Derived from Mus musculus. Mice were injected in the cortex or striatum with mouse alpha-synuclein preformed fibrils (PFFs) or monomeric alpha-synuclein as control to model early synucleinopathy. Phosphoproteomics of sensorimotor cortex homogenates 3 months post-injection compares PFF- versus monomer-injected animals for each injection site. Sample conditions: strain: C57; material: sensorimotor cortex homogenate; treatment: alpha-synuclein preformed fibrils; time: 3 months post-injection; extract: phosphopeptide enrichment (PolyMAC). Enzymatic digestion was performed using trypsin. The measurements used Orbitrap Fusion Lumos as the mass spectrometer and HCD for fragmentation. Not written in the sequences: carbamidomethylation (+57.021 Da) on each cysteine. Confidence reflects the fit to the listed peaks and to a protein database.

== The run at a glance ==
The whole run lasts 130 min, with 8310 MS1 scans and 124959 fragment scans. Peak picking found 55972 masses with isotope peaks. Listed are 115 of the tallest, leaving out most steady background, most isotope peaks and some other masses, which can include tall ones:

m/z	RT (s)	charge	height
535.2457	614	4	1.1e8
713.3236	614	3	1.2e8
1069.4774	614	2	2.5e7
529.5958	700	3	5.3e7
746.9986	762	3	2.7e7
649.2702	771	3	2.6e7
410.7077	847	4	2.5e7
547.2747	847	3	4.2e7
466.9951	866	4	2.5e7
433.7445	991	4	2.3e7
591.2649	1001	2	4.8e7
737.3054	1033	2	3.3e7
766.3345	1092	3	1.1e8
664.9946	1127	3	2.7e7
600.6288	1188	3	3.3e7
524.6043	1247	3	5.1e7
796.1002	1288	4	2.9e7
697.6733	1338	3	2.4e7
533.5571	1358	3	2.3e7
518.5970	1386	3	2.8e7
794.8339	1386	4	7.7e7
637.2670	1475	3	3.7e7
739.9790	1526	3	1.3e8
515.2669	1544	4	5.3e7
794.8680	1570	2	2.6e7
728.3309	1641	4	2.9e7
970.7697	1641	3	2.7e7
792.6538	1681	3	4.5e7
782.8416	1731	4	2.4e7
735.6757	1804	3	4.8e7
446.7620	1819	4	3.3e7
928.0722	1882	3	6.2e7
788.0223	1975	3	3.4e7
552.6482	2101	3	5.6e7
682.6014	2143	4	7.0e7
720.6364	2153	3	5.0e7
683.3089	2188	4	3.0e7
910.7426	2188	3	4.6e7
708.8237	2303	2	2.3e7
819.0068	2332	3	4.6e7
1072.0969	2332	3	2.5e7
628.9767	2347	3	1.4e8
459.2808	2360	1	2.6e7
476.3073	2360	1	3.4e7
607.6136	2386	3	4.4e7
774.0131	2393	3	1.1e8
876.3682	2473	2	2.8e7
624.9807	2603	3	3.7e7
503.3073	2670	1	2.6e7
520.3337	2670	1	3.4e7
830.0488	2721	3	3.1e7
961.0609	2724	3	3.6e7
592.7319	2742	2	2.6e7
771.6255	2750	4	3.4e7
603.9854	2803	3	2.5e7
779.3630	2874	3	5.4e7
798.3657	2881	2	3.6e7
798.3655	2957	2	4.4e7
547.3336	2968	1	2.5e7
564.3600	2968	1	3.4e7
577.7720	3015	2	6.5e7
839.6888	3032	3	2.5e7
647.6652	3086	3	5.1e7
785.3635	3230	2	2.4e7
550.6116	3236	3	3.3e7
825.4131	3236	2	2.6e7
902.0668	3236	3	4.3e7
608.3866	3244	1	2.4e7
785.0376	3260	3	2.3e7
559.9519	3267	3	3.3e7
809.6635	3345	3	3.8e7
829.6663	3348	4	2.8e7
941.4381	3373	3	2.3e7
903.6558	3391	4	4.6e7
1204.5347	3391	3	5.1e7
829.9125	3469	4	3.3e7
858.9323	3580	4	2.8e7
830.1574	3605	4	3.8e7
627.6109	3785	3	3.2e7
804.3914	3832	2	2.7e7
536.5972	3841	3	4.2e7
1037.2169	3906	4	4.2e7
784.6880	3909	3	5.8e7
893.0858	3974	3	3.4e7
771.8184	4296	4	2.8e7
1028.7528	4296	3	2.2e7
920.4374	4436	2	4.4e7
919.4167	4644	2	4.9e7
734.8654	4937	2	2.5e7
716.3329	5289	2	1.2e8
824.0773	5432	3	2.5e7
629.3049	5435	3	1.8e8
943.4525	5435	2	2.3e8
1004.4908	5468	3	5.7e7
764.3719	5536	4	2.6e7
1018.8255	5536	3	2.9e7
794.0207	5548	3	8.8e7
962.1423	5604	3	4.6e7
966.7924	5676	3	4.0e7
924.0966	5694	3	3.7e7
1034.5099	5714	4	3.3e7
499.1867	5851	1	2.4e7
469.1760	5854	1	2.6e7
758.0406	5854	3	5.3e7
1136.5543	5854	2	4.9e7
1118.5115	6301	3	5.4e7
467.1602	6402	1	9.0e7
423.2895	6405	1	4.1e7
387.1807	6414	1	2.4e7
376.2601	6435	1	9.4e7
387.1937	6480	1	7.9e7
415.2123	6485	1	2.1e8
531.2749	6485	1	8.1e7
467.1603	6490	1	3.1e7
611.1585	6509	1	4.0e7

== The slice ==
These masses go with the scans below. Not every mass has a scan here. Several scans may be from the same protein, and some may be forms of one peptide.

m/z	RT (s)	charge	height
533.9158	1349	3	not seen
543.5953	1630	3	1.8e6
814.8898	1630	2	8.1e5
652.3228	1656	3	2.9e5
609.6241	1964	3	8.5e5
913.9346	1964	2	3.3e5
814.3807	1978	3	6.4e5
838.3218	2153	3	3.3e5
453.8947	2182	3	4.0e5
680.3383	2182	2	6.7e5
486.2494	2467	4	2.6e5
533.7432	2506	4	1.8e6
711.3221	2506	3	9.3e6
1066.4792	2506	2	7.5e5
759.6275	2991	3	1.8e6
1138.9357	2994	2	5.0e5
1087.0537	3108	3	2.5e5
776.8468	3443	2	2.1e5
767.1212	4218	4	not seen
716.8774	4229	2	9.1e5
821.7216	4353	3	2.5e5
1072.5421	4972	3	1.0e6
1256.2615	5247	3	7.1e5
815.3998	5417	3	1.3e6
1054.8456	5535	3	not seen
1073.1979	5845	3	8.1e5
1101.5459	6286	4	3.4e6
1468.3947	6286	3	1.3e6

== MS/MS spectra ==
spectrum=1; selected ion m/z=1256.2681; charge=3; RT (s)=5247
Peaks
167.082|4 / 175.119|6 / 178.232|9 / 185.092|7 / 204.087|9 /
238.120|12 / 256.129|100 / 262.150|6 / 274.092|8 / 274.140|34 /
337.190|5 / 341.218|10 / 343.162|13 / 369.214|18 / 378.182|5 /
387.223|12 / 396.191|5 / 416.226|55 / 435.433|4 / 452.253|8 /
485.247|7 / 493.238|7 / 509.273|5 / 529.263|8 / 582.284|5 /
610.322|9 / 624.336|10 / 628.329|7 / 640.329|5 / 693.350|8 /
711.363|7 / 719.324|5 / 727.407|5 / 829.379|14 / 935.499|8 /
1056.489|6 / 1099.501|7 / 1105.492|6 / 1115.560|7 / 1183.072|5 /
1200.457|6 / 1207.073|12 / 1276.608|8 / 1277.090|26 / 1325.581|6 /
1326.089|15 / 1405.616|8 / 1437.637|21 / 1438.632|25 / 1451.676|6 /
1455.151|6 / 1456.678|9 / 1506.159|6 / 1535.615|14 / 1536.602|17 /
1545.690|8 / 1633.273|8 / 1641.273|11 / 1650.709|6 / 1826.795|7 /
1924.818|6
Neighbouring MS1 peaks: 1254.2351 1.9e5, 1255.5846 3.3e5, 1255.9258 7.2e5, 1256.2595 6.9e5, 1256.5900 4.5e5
Peptide call: SSVLPSALTTSAPSSAVSVVSSVDPTHASDTGGES[Phospho]PGSR isolated at M+2
Match confidence: highly likely
Marked peaks: 167.08 -> int PS-18, 175.12 -> y1, 185.09 -> int PS, 256.13 -> b3-18, 262.15 -> y2, 274.14 -> b3, 343.16 -> int SAPS, 369.21 -> b4-18, 387.22 -> b4, 416.23 -> y4, 485.25 -> y5-98, 529.26 -> int PSSAVS, 624.34 -> b7-18, 719.32 -> y15-98^2, 829.38 -> y9-98, 1200.46 -> y12, 1276.61 -> y27-98^2, 1325.58 -> y27^2, 1326.09 -> y27^2 13C, 1437.64 -> y15-98, 1438.63 -> y15-98 13C, 1455.15 -> y30^2, 1456.68 -> y31-98^2, 1535.62 -> y15

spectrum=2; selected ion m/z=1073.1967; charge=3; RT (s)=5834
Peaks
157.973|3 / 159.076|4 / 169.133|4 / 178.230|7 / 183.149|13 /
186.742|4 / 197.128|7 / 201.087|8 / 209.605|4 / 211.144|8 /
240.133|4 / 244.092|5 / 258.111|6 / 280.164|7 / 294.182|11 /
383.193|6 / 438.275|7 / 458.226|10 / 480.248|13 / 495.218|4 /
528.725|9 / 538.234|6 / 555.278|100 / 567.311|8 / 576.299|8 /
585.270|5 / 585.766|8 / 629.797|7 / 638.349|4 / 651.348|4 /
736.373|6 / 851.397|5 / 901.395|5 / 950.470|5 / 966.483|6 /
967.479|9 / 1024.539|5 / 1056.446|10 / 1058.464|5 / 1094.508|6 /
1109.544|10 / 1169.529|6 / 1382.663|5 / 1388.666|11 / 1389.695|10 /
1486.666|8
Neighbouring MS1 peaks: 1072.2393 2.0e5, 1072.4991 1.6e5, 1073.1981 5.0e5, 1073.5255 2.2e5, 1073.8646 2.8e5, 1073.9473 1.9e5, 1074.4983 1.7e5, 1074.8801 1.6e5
Peptide call: unidentified

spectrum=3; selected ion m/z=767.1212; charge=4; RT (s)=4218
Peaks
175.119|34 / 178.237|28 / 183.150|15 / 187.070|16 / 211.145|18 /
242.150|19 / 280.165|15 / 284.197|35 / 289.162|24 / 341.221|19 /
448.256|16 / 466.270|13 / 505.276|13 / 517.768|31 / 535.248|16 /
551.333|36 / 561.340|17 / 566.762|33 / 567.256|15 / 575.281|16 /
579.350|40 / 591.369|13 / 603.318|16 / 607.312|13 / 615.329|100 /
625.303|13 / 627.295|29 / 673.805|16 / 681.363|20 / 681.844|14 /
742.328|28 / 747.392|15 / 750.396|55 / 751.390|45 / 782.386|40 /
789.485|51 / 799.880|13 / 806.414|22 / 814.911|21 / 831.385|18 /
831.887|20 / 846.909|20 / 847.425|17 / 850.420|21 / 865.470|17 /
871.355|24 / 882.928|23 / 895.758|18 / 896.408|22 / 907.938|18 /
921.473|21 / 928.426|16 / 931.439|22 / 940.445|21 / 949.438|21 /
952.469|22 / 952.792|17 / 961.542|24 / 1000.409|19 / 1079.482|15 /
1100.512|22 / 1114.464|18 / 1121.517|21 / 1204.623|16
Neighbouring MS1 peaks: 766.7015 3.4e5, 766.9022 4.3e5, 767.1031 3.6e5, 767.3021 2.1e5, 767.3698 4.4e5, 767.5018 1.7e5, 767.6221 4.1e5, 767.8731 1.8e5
Peptide call: LGIAVIHGEAQDAESDLVDGRHS[Phospho]PPM[Oxidation]VR
Match confidence: highly likely
Marked peaks: 175.12 -> y1, 242.15 -> int GIA, 284.20 -> b3, 341.22 -> int GIAV, 517.77 -> y9-98^2, 551.33 -> y5-64, 566.76 -> y9^2, 575.28 -> y10-98^2, 615.33 -> y5, 673.81 -> y11^2, 681.36 -> y12-98^2, 782.39 -> y14-98^2, 831.39 -> y14^2, 831.89 -> y14^2 13C, 846.91 -> y15-98^2, 931.44 -> b26^3, 961.54 -> b10, 1079.48 -> y19-18^2, 1204.62 -> b12

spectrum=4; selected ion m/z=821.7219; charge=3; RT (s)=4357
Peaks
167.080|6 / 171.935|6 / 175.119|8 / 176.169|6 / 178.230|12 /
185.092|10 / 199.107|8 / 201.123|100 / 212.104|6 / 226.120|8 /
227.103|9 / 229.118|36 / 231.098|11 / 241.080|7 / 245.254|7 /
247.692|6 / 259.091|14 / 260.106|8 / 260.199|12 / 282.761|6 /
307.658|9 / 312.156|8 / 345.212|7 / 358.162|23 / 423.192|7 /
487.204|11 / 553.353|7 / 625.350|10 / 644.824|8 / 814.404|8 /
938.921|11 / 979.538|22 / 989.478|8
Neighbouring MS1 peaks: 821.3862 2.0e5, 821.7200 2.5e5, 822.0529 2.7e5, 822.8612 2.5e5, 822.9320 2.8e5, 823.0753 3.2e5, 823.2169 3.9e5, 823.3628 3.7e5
Peptide call: DLEEVTMQLQDT[Phospho]PEKTTYIK isolated at M+1
Match confidence: more likely than not
Not ruled out: DLEEVT[Phospho]MQLQDTPEKTTYIK isolated at M+1 - less likely
Localization is not certain.
Marked peaks under the best match: 199.11 -> int PE-28, 201.12 -> a2, 227.10 -> int PE, 229.12 -> b2, 231.10 -> int EE-28, 241.08 -> int EE-18, 259.09 -> int EE, 260.11 -> int MQ, 260.20 -> y2, 358.16 -> b3, 487.20 -> b4, 625.35 -> y5, 979.54 -> y8

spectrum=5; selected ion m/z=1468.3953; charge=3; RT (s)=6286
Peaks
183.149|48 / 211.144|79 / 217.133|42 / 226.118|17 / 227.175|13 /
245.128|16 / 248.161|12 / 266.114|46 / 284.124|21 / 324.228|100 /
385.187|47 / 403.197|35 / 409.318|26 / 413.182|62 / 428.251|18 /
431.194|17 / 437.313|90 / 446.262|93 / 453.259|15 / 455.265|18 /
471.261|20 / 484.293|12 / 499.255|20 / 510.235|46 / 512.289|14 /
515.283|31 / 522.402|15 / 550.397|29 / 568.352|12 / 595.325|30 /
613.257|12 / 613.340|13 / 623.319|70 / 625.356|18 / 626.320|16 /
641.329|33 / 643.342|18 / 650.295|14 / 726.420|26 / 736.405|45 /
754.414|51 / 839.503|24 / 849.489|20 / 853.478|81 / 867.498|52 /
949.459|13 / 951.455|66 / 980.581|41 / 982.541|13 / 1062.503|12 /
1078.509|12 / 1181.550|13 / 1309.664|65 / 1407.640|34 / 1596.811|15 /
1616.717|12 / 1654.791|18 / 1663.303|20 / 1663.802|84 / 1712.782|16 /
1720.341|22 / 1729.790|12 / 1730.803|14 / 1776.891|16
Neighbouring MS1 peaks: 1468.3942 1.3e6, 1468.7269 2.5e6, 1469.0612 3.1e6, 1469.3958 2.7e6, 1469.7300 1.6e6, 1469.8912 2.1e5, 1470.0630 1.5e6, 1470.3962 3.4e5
Peptide call: EGPFPLILLPQFGGYWIEGTNHEISSLPETEPLQS[Phospho]PTTK
Match confidence: highly likely
Marked peaks: 183.15 -> int PL-28, 211.14 -> int PL, 217.13 -> int PF-28, 226.12 -> int PQ, 227.18 -> int LI, 245.13 -> int PF, 248.16 -> y2, 266.11 -> b3-18, 284.12 -> b3, 324.23 -> int PLI, 403.20 -> a4, 413.18 -> b4-18, 428.25 -> y4-18, 431.19 -> b4, 437.31 -> int PLIL, 446.26 -> y4, 455.27 -> int PFPL, 510.24 -> b5-18, 515.28 -> y5-98, 550.40 -> int PLILL, 568.35 -> int PFPLI, 613.26 -> y5, 623.32 -> b6-18, 641.33 -> b6, 643.34 -> y6-98, 650.30 -> int PQFGGY, 726.42 -> a7, 736.41 -> b7-18, 754.41 -> b7, 839.50 -> a8, 849.49 -> b8-18, 853.48 -> y8-98, 867.50 -> b8, 951.46 -> y8, 980.58 -> b9, 1181.55 -> y10, 1309.66 -> y12-98, 1407.64 -> y12, 1596.81 -> y15-98, 1663.30 -> y30-98^2

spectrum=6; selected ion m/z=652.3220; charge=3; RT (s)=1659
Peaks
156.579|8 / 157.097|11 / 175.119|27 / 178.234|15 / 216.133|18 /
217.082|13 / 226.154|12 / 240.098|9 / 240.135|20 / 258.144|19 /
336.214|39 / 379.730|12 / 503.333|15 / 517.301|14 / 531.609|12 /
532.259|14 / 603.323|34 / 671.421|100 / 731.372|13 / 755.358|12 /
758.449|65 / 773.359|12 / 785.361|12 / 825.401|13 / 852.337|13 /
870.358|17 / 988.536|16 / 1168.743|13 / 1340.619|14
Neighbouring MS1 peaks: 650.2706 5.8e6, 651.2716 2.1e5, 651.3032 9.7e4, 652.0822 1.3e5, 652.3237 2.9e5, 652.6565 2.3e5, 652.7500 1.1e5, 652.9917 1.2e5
Peptide call: KSTS[Phospho]IDTGPTESPASLKR
Match confidence: less likely
Not ruled out: KSTSIDT[Phospho]GPTESPASLKR - less likely; KS[Phospho]TSIDTGPTESPASLKR - less likely; KST[Phospho]SIDTGPTESPASLKR - less likely
Localization is not certain.
Marked peaks under the best match: 175.12 -> y1, 216.13 -> b2, 217.08 -> int DT, 336.21 -> y6^2, 379.73 -> y7^2, 503.33 -> y4, 671.42 -> y6, 758.45 -> y7, 852.34 -> b8-18, 870.36 -> b8, 988.54 -> y9

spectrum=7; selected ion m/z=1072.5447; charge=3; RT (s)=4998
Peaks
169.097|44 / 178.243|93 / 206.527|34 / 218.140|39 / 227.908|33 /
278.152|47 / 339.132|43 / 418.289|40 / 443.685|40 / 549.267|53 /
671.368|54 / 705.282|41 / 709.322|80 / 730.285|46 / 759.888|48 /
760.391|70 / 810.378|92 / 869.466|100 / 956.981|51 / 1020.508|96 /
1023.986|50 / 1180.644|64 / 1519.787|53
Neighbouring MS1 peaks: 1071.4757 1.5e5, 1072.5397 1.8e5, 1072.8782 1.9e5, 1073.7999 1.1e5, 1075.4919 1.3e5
Peptide call: GDLSQHATPLPTPAVLPGDS[Phospho]PITPTPEQIGK isolated at M+1
Match confidence: about even
Not ruled out: GDLSQHATPLPT[Phospho]PAVLPGDSPITPTPEQIGK isolated at M+1 - less likely
Localization is not certain.
Marked peaks under the best match: 169.10 -> int PA, 671.37 -> y6, 709.32 -> b7, 759.89 -> y15-98^2, 760.39 -> y15-98^2 13C, 810.38 -> b8, 869.47 -> y8, 1020.51 -> b10, 1180.64 -> y11

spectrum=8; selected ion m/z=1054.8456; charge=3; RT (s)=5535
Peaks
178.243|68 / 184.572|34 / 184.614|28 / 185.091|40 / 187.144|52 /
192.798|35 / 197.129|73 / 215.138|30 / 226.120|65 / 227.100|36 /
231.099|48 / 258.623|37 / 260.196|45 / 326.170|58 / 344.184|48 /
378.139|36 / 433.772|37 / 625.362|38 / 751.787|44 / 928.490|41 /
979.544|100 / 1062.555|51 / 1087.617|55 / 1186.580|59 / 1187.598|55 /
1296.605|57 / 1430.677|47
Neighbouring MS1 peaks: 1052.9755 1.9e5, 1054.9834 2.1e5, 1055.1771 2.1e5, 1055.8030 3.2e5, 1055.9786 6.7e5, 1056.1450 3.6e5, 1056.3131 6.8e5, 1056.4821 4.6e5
Peptide call: ITELDKDLEEVTMQLQDT[Phospho]PEKTTYIK isolated at M+1
Match confidence: more likely than not
Not ruled out: ITELDKDLEEVT[Phospho]MQLQDTPEKTTYIK isolated at M+1 - less likely
Localization is not certain.
Marked peaks under the best match: 187.14 -> a2, 197.13 -> b2-18, 215.14 -> b2, 227.10 -> int PE, 260.20 -> y2, 326.17 -> b3-18, 344.18 -> b3, 928.49 -> b8, 979.54 -> y8, 1186.58 -> b10

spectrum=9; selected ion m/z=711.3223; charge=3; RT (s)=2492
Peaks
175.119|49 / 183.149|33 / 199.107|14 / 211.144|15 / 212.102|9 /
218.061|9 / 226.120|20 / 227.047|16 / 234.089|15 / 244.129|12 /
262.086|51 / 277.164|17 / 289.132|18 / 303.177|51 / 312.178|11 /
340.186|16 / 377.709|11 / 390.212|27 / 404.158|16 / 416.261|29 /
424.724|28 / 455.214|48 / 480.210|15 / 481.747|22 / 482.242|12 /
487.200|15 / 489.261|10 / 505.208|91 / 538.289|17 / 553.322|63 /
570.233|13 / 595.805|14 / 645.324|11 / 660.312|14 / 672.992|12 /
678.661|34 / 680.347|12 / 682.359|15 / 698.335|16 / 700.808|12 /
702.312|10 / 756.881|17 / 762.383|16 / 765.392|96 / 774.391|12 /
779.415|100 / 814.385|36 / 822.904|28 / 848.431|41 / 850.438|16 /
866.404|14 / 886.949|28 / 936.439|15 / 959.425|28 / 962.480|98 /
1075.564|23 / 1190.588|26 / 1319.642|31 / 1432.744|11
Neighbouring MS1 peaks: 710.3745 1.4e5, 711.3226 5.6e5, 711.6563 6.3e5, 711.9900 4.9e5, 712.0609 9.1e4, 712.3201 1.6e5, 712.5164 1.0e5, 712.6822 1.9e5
Peptide call: TCKDPIEDINS[Phospho]PEHIQR
Match confidence: almost certain
Marked peaks: 175.12 -> y1, 183.15 -> int PI-28, 211.14 -> int PI, 234.09 -> a2, 244.13 -> int KD, 262.09 -> b2, 277.16 -> y4^2, 289.13 -> int CK, 303.18 -> y2, 340.19 -> int PIE, 390.21 -> y6^2, 404.16 -> int CKD, 416.26 -> y3, 424.72 -> y7-98^2, 455.21 -> int DPIE, 480.21 -> b8^2, 481.75 -> y8-98^2, 487.20 -> b4-18, 505.21 -> b4, 538.29 -> y9-98^2, 553.32 -> y4, 595.81 -> y10-98^2, 678.66 -> p-98^3, 682.36 -> y5, 762.38 -> y6-17, 765.39 -> y13-98^2, 779.42 -> y6, 814.39 -> y13^2, 822.90 -> y14-98^2, 848.43 -> y7-98, 866.40 -> b15-98^2, 886.95 -> y15-98^2, 962.48 -> y8-98, 1075.56 -> y9-98, 1190.59 -> y10-98, 1319.64 -> y11-98

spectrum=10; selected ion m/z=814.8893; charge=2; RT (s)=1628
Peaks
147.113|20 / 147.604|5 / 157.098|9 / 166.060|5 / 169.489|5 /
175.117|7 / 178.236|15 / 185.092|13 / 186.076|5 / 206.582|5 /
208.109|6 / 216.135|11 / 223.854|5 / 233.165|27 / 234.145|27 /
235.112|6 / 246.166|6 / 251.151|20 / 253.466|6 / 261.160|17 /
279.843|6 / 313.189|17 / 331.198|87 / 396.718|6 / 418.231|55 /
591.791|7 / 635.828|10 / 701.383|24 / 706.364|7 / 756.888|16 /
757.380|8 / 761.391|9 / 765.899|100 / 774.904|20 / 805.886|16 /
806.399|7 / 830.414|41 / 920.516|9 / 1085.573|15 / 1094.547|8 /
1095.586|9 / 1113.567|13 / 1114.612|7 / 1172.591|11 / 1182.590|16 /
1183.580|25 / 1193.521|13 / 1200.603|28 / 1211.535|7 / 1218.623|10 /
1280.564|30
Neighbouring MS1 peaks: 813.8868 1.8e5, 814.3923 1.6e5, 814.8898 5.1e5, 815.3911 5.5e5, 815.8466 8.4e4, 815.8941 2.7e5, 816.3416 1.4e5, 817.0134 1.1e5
Peptide call: FLEQSRS[Phospho]PSVSPSK
Match confidence: almost certain
Marked peaks: 147.11 -> y1, 157.10 -> int PS-28, 185.09 -> int PS, 216.14 -> y2-18, 233.17 -> a2, 234.15 -> y2, 261.16 -> b2, 313.19 -> y3-18, 331.20 -> y3, 418.23 -> y4, 635.83 -> y12-98^2, 701.38 -> y7, 761.39 -> b6, 765.90 -> p-98^2, 805.89 -> p-18^2, 830.41 -> b7-98, 1113.57 -> b10-98, 1200.60 -> b11-98, 1280.56 -> b11-18

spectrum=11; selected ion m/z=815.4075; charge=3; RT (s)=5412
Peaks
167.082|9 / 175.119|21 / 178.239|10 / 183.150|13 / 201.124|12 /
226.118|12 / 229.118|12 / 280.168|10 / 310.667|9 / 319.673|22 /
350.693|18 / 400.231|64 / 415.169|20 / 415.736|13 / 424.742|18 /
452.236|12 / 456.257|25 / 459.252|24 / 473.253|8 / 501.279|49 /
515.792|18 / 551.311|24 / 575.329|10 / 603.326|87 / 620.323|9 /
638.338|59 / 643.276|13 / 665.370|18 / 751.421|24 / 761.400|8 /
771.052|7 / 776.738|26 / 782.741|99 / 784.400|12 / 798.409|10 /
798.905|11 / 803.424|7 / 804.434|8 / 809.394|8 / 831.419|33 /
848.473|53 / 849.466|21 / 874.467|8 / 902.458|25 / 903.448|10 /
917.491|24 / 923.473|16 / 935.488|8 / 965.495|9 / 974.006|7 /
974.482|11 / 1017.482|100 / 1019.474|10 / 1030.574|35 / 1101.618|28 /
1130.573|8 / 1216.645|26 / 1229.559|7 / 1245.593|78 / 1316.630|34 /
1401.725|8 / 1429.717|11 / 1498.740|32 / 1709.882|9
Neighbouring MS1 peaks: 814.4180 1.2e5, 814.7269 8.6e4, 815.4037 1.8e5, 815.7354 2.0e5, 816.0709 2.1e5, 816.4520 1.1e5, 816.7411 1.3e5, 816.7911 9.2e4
Peptide call: KGLEFPMTDLDM[Oxidation]LSPIHTPQR isolated at M+2
Match confidence: highly likely
Not ruled out: KGLEFPM[Oxidation]TDLDMLSPIHTPQR isolated at M+2 - less likely
Localization is not certain.
Marked peaks under the best match: 175.12 -> y1, 310.67 -> y5-18^2, 319.67 -> y5^2, 400.23 -> y3, 415.74 -> y7-18^2, 424.74 -> y7^2, 459.25 -> y8-18^2, 501.28 -> y4, 515.79 -> y9-18^2, 575.33 -> b5, 620.32 -> y5-18, 638.34 -> y5, 751.42 -> y6, 803.42 -> b7, 804.43 -> b7 13C, 848.47 -> y7, 917.49 -> y8-18, 1019.47 -> b9, 1030.57 -> y9-18

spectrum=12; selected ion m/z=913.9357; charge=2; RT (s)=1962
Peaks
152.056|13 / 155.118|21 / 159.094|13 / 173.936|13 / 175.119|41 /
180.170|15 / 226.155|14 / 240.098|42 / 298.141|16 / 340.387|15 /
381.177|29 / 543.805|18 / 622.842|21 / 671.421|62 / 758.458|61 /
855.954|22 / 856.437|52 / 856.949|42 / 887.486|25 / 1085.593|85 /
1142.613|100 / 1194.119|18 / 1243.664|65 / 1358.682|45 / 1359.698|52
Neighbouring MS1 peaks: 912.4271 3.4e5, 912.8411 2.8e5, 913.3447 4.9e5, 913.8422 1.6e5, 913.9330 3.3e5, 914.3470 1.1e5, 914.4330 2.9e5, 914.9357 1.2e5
Peptide call: S[Phospho]TSIDTGPTESPASLKR
Match confidence: about even
Not ruled out: ST[Phospho]SIDTGPTESPASLKR - less likely; STS[Phospho]IDTGPTESPASLKR - less likely
Localization is not certain.
Marked peaks under the best match: 175.12 -> y1, 671.42 -> y6, 758.46 -> y7, 887.49 -> y8, 1085.59 -> y10, 1142.61 -> y11, 1243.66 -> y12, 1358.68 -> y13

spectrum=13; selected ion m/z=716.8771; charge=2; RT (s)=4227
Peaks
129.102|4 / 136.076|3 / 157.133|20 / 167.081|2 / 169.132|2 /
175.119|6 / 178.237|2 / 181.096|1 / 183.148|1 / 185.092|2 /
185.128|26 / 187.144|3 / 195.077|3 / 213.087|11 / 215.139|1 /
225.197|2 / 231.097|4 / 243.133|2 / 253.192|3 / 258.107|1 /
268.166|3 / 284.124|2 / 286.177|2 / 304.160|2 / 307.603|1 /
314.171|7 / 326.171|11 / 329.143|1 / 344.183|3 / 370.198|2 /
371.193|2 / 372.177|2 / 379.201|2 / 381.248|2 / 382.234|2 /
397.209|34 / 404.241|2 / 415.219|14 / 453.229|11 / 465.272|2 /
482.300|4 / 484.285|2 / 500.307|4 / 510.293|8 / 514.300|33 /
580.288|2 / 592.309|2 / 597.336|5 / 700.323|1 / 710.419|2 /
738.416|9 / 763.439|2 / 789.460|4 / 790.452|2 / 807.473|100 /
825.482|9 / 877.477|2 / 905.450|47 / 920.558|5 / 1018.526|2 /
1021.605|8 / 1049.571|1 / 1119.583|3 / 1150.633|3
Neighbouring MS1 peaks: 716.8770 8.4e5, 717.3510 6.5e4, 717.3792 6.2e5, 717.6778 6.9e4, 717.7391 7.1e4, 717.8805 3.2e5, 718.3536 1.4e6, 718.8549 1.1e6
Peptide call: ALETIPIT[Phospho]PIER
Match confidence: almost certain
Marked peaks: 157.13 -> a2, 175.12 -> y1, 185.13 -> b2, 187.14 -> int TI-28, 213.09 -> int ET-18, 215.14 -> int TI, 231.10 -> int ET, 243.13 -> int LE, 286.18 -> a3, 304.16 -> y2, 314.17 -> b3, 326.17 -> int LET-18, 344.18 -> int LET, 397.21 -> b4-18, 404.24 -> y7-98^2, 415.22 -> b4, 453.23 -> y7^2, 510.29 -> b5-18, 514.30 -> y4, 597.34 -> y5-98, 710.42 -> y6-98, 807.47 -> y7-98, 905.45 -> y7, 920.56 -> y8-98, 1018.53 -> y8, 1021.61 -> y9-98, 1119.58 -> y9

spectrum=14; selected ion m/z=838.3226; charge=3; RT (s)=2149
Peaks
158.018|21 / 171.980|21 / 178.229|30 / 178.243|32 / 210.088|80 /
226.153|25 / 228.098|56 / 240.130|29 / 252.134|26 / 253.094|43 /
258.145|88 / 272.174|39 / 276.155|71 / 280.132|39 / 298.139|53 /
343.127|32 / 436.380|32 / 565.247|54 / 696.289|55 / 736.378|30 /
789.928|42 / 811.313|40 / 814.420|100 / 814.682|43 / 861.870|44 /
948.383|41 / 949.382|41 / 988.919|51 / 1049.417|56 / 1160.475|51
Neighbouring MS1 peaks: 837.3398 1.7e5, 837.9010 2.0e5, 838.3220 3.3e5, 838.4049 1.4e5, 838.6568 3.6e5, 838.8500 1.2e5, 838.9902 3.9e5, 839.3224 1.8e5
Peptide call: AS[Phospho]SIDSAS[Phospho]NTELQTHDMSSDEK
Match confidence: less likely
Not ruled out: AS[Phospho]SIDS[Phospho]ASNTELQTHDMSSDEK - less likely; ASS[Phospho]IDSAS[Phospho]NTELQTHDMSSDEK - less likely; ASS[Phospho]IDS[Phospho]ASNTELQTHDMSSDEK - less likely
Localization is not certain.
Marked peaks under the best match: 228.10 -> b3-98, 253.09 -> int HD, 258.15 -> y2-18, 276.16 -> y2, 565.25 -> y5, 696.29 -> y6, 811.31 -> y7, 948.38 -> y8, 949.38 -> y8 13C, 988.92 -> y18-98^2, 1049.42 -> y9

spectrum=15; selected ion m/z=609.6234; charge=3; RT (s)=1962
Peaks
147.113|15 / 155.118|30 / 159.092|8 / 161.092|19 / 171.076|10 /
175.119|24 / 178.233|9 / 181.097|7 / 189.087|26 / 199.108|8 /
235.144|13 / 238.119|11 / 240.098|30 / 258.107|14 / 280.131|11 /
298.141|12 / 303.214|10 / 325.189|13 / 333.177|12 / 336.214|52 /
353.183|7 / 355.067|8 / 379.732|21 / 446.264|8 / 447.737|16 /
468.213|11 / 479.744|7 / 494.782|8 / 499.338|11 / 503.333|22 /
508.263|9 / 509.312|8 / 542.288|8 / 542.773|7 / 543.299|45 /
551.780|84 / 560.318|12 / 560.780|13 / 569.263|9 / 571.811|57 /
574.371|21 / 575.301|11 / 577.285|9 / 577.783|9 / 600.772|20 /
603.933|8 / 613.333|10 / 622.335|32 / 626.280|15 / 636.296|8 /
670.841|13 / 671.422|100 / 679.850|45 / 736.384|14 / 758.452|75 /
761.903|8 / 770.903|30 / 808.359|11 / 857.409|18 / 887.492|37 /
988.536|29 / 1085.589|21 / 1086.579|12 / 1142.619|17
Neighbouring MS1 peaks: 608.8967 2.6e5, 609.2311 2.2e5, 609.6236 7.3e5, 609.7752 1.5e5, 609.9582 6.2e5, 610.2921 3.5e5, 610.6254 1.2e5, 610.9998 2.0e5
Peptide call: STS[Phospho]IDTGPTESPASLKR
Match confidence: highly likely
Marked peaks: 161.09 -> a2, 171.08 -> b2-18, 175.12 -> y1, 181.10 -> int PT-18, 189.09 -> b2, 199.11 -> int PT, 258.11 -> b3-98, 303.21 -> y2, 336.21 -> y6^2, 379.73 -> y7^2, 494.78 -> y9^2, 503.33 -> y4, 543.30 -> y10^2, 571.81 -> y11^2, 574.37 -> y5, 613.33 -> y12-18^2, 622.34 -> y12^2, 670.84 -> y13-18^2, 671.42 -> y6, 679.85 -> y13^2, 736.38 -> y14^2, 758.45 -> y7, 770.90 -> y15-98^2, 887.49 -> y8, 988.54 -> y9, 1085.59 -> y10, 1142.62 -> y11

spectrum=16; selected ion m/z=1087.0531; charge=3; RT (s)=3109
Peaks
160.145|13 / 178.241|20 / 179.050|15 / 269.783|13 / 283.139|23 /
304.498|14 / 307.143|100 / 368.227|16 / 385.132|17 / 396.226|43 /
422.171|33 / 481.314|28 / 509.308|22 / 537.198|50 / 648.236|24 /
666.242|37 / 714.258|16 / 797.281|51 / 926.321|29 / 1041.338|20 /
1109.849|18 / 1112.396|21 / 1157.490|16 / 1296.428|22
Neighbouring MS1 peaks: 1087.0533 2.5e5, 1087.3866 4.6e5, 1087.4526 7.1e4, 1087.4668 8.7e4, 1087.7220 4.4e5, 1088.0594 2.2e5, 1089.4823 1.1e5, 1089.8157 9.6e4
Peptide call: LPANISEDAEEGEVS[Phospho]DEDS[Phospho]ADEMEDDCK
Match confidence: about even
Not ruled out: LPANIS[Phospho]EDAEEGEVSDEDS[Phospho]ADEMEDDCK - less likely; LPANIS[Phospho]EDAEEGEVS[Phospho]DEDSADEMEDDCK - less likely
Localization is not certain.
Marked peaks under the best match: 283.14 -> int PAN, 307.14 -> y2, 368.23 -> a4, 396.23 -> b4, 422.17 -> y3, 481.31 -> a5, 509.31 -> b5, 537.20 -> y4, 648.24 -> y5-18, 666.24 -> y5, 797.28 -> y6, 926.32 -> y7, 1041.34 -> y8, 1112.40 -> y9, 1296.43 -> y11-98

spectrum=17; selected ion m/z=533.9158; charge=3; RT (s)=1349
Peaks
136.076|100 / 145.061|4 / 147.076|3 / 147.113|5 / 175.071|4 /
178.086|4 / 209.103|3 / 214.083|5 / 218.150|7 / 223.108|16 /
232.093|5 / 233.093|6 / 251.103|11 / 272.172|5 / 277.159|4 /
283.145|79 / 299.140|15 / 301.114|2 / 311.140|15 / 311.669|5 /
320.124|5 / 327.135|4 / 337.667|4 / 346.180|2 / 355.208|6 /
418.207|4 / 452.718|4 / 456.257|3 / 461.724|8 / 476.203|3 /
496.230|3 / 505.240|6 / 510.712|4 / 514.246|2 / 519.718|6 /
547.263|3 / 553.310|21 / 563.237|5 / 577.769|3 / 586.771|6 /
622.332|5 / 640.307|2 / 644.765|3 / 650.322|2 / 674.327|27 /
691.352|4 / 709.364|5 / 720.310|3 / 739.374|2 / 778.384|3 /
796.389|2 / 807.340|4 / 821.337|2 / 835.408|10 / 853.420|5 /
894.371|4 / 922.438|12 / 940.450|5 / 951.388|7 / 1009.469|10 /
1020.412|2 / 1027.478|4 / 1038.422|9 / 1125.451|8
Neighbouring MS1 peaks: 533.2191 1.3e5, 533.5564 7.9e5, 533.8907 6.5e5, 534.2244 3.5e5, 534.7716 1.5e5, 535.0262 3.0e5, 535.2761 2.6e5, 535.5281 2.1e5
Peptide call: SGSGM[Oxidation]SVISSSSVDQR
Match confidence: highly likely
Marked peaks: 145.06 -> b2, 214.08 -> b3-18, 232.09 -> b3, 418.21 -> y3, 778.38 -> y7

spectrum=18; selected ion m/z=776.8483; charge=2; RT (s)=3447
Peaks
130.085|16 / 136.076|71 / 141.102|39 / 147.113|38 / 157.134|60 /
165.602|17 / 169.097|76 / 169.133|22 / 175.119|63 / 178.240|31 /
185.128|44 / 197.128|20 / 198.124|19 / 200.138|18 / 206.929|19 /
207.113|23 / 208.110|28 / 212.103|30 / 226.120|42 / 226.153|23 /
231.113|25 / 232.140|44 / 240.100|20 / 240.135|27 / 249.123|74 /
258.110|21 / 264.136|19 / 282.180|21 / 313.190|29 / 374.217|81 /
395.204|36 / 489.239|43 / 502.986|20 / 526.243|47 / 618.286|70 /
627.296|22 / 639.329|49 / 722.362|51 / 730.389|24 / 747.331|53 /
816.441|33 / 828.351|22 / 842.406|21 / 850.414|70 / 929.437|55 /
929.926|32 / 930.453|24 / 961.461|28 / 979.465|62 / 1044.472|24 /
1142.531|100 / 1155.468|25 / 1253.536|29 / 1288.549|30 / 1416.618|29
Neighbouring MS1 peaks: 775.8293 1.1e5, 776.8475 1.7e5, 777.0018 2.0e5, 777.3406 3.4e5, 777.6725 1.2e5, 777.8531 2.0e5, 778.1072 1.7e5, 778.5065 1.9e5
Peptide call: ALQYEQT[Phospho]LMYGR
Match confidence: almost certain
Marked peaks: 136.08 -> immonium Y, 157.13 -> a2, 175.12 -> y1, 185.13 -> b2, 232.14 -> y2, 313.19 -> b3, 395.20 -> y3, 526.24 -> y4, 639.33 -> y5, 722.36 -> y6-98, 979.47 -> y8-98, 1142.53 -> y9-98

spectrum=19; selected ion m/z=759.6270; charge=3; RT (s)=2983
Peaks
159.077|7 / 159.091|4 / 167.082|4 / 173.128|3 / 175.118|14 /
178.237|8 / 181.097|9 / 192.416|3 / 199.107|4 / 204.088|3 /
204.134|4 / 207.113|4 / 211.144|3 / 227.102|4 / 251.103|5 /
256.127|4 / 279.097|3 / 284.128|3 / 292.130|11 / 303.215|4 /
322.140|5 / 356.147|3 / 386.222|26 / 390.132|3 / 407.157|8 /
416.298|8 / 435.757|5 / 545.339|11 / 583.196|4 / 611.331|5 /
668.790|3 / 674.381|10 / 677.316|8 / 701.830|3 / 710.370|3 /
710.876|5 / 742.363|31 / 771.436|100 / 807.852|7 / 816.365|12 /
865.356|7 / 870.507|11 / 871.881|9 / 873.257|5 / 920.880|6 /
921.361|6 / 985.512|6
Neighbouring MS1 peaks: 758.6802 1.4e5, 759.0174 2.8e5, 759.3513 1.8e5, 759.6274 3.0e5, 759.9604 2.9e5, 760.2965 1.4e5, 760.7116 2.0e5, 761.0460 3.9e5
Peptide call: SAYQDYDS[Phospho]DS[Phospho]DVPEELKR
Match confidence: highly likely
Not ruled out: SAYQDY[Phospho]DS[Phospho]DSDVPEELKR - less likely; SAYQDY[Phospho]DSDS[Phospho]DVPEELKR - less likely
Localization is not certain.
Marked peaks under the best match: 159.08 -> b2, 175.12 -> y1, 199.11 -> int PE-28, 227.10 -> int PE, 251.10 -> int DY-28, 279.10 -> int DY, 292.13 -> int YQ, 303.22 -> y2, 322.14 -> b3, 356.15 -> int PEE, 386.22 -> y6^2, 407.16 -> int YQD, 416.30 -> y3, 435.76 -> y7^2, 545.34 -> y4, 668.79 -> y11-98^2, 674.38 -> y5, 771.44 -> y6, 865.36 -> y14-98^2, 870.51 -> y7

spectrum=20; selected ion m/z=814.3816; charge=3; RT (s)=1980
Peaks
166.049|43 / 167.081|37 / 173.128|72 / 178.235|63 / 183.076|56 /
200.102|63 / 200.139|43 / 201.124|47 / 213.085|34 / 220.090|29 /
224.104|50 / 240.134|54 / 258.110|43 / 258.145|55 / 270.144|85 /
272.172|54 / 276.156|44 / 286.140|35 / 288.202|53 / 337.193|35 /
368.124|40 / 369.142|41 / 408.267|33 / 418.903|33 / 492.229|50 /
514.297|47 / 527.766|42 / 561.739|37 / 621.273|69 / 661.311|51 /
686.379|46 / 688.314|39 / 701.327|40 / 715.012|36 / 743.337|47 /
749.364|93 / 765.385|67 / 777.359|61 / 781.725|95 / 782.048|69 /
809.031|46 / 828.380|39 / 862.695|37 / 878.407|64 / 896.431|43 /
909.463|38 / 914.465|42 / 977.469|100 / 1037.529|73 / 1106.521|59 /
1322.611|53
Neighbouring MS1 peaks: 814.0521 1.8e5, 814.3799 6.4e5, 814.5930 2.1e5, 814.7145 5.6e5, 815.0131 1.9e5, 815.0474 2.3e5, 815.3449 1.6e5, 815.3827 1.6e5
Peptide call: SLS[Phospho]PGKENINSQEVEKESEEK
Match confidence: highly likely
Marked peaks: 173.13 -> a2, 201.12 -> b2, 258.15 -> y2-18, 270.14 -> b3-98, 276.16 -> y2, 368.12 -> b3, 492.23 -> y4, 621.27 -> y5, 661.31 -> y11^2, 749.36 -> y6, 781.73 -> p-98^3, 878.41 -> y7, 896.43 -> y15^2, 977.47 -> y8, 1106.52 -> y9

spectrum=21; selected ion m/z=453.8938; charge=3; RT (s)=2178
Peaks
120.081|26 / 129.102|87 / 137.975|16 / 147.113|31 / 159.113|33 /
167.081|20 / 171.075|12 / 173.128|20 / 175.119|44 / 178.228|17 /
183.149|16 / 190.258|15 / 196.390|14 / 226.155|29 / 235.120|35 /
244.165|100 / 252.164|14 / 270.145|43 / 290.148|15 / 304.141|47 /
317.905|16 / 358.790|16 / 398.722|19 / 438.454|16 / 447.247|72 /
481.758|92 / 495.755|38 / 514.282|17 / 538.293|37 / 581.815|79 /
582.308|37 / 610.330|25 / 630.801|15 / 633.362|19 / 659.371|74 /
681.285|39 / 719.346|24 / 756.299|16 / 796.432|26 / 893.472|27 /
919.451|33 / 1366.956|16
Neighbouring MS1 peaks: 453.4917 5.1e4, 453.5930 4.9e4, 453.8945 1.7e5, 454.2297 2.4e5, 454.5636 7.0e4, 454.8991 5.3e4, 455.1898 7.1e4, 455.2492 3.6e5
Peptide call: VSLS[Phospho]PHSTLNPK
Match confidence: almost certain
Marked peaks: 129.10 -> y1-18, 147.11 -> y1, 159.11 -> a2, 226.16 -> y2-18, 235.12 -> int PH, 244.17 -> y2, 398.72 -> y7^2, 447.25 -> y8^2, 481.76 -> y9-98^2, 538.29 -> y10-98^2, 581.82 -> y11-98^2, 630.80 -> y11^2, 659.37 -> y6, 796.43 -> y7, 893.47 -> y8

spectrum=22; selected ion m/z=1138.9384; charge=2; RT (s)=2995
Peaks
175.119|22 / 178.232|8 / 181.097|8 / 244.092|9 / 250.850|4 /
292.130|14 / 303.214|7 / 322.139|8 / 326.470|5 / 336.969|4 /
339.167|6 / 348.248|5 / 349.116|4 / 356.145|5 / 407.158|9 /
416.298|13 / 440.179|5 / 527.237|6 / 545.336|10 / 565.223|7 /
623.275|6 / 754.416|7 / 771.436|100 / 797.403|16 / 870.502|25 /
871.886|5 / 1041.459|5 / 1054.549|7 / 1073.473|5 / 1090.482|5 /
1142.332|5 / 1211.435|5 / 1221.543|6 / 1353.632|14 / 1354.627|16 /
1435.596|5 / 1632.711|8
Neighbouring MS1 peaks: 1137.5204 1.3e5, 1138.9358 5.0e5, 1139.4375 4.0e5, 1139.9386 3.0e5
Peptide call: SAYQDY[Phospho]DSDS[Phospho]DVPEELKR
Match confidence: about even
Not ruled out: SAYQDYDS[Phospho]DS[Phospho]DVPEELKR - about even; SAYQDY[Phospho]DS[Phospho]DSDVPEELKR - less likely
Localization is not certain.
Marked peaks under the best match: 175.12 -> y1, 244.09 -> int QD, 292.13 -> int YQ, 303.21 -> y2, 322.14 -> b3, 356.15 -> int PEE, 407.16 -> int YQD, 416.30 -> y3, 545.34 -> y4, 565.22 -> b5, 754.42 -> y6-17, 771.44 -> y6, 870.50 -> y7, 1054.55 -> y9-98

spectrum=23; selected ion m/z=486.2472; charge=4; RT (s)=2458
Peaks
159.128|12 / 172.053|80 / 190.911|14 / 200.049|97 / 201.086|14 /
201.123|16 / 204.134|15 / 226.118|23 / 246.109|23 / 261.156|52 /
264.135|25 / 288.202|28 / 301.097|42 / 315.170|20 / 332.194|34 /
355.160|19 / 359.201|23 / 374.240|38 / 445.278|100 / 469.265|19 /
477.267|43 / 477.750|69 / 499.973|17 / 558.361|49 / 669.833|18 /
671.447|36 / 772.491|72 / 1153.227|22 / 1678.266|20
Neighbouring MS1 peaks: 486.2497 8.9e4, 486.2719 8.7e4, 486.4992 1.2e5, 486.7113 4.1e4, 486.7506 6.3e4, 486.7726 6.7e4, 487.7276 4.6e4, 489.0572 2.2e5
Peptide call: SGTLKS[Phospho]PPKGFDTTAINK
Match confidence: less likely
Not ruled out: SGTLKSPPKGFDT[Phospho]TAINK - less likely
Localization is not certain.
Marked peaks under the best match: 246.11 -> b3, 261.16 -> y2, 374.24 -> y3, 445.28 -> y4

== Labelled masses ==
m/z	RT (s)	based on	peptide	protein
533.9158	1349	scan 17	SGSGM[Oxidation]SVISSSSVDQR	Itsn1
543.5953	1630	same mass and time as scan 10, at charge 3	FLEQSRS[Phospho]PSVSPSK	Vps50
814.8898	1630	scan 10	FLEQSRS[Phospho]PSVSPSK	Vps50
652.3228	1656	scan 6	KSTS[Phospho]IDTGPTESPASLKR (site uncertain)	Itsn1
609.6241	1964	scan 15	STS[Phospho]IDTGPTESPASLKR	Itsn1
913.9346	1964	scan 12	S[Phospho]TSIDTGPTESPASLKR (site uncertain)	Itsn1
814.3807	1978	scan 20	SLS[Phospho]PGKENINSQEVEKESEEK	Pnn
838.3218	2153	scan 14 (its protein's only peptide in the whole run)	AS[Phospho]SIDSAS[Phospho]NTELQTHDMSSDEK (only a guess)	Lrba, if the peptide is right (rests on one peptide)
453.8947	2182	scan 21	VSLS[Phospho]PHSTLNPK	Nacad
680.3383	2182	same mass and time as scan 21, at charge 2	VSLS[Phospho]PHSTLNPK	Nacad
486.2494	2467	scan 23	SGTLKS[Phospho]PPKGFDTTAINK (only a guess)	Arhgef7, if the peptide is right
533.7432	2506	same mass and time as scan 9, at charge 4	TCKDPIEDINS[Phospho]PEHIQR	Gabbr2
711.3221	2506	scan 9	TCKDPIEDINS[Phospho]PEHIQR	Gabbr2
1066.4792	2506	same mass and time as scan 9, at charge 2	TCKDPIEDINS[Phospho]PEHIQR	Gabbr2
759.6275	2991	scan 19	SAYQDYDS[Phospho]DS[Phospho]DVPEELKR (site uncertain)	Vps50
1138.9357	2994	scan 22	SAYQDY[Phospho]DSDS[Phospho]DVPEELKR (site uncertain)	Vps50
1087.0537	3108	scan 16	LPANISEDAEEGEVS[Phospho]DEDS[Phospho]ADEMEDDCK (site uncertain)	Plch2
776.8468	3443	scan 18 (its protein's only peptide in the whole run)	ALQYEQT[Phospho]LMYGR	Clcn2 (rests on one peptide)
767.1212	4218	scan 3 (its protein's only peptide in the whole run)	LGIAVIHGEAQDAESDLVDGRHS[Phospho]PPM[Oxidation]VR	Prpsap2 (rests on one peptide)
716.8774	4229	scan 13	ALETIPIT[Phospho]PIER	Bltp1
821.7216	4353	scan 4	DLEEVTMQLQDT[Phospho]PEKTTYIK isolated at M+1 (site uncertain)	Gabbr2
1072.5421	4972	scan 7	GDLSQHATPLPTPAVLPGDS[Phospho]PITPTPEQIGK isolated at M+1 (uncertain)	Tom1, if the peptide is right
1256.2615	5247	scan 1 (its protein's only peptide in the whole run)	SSVLPSALTTSAPSSAVSVVSSVDPTHASDTGGES[Phospho]PGSR isolated at M+2	Lrba (rests on one peptide)
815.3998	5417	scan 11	KGLEFPMTDLDM[Oxidation]LSPIHTPQR isolated at M+2 (site uncertain)	Tom1
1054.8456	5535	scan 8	ITELDKDLEEVTMQLQDT[Phospho]PEKTTYIK isolated at M+1 (site uncertain)	Gabbr2
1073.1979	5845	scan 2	unknown	-
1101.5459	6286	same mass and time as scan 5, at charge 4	EGPFPLILLPQFGGYWIEGTNHEISSLPETEPLQS[Phospho]PTTK	Rap1gap
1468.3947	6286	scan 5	EGPFPLILLPQFGGYWIEGTNHEISSLPETEPLQS[Phospho]PTTK	Rap1gap

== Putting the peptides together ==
- Scans 4, 8 and 9: 3 peptides of Gamma-aminobutyric acid type B receptor subunit 2 (Gabbr2, Q80T41). These scans cover residues 801-826 and 873-889 of its 940 residues.
- Scans 6, 12, 15 and 17: 3 peptides of Intersectin-1 (Itsn1, Q9Z0R4). These scans cover residues 313-328 and 968-985 of its 1714 residues.
- Scans 10, 19 and 22: 2 peptides of Syndetin (Vps50, Q8CI71). These scans cover residues 488-501 and 552-569 of its 964 residues.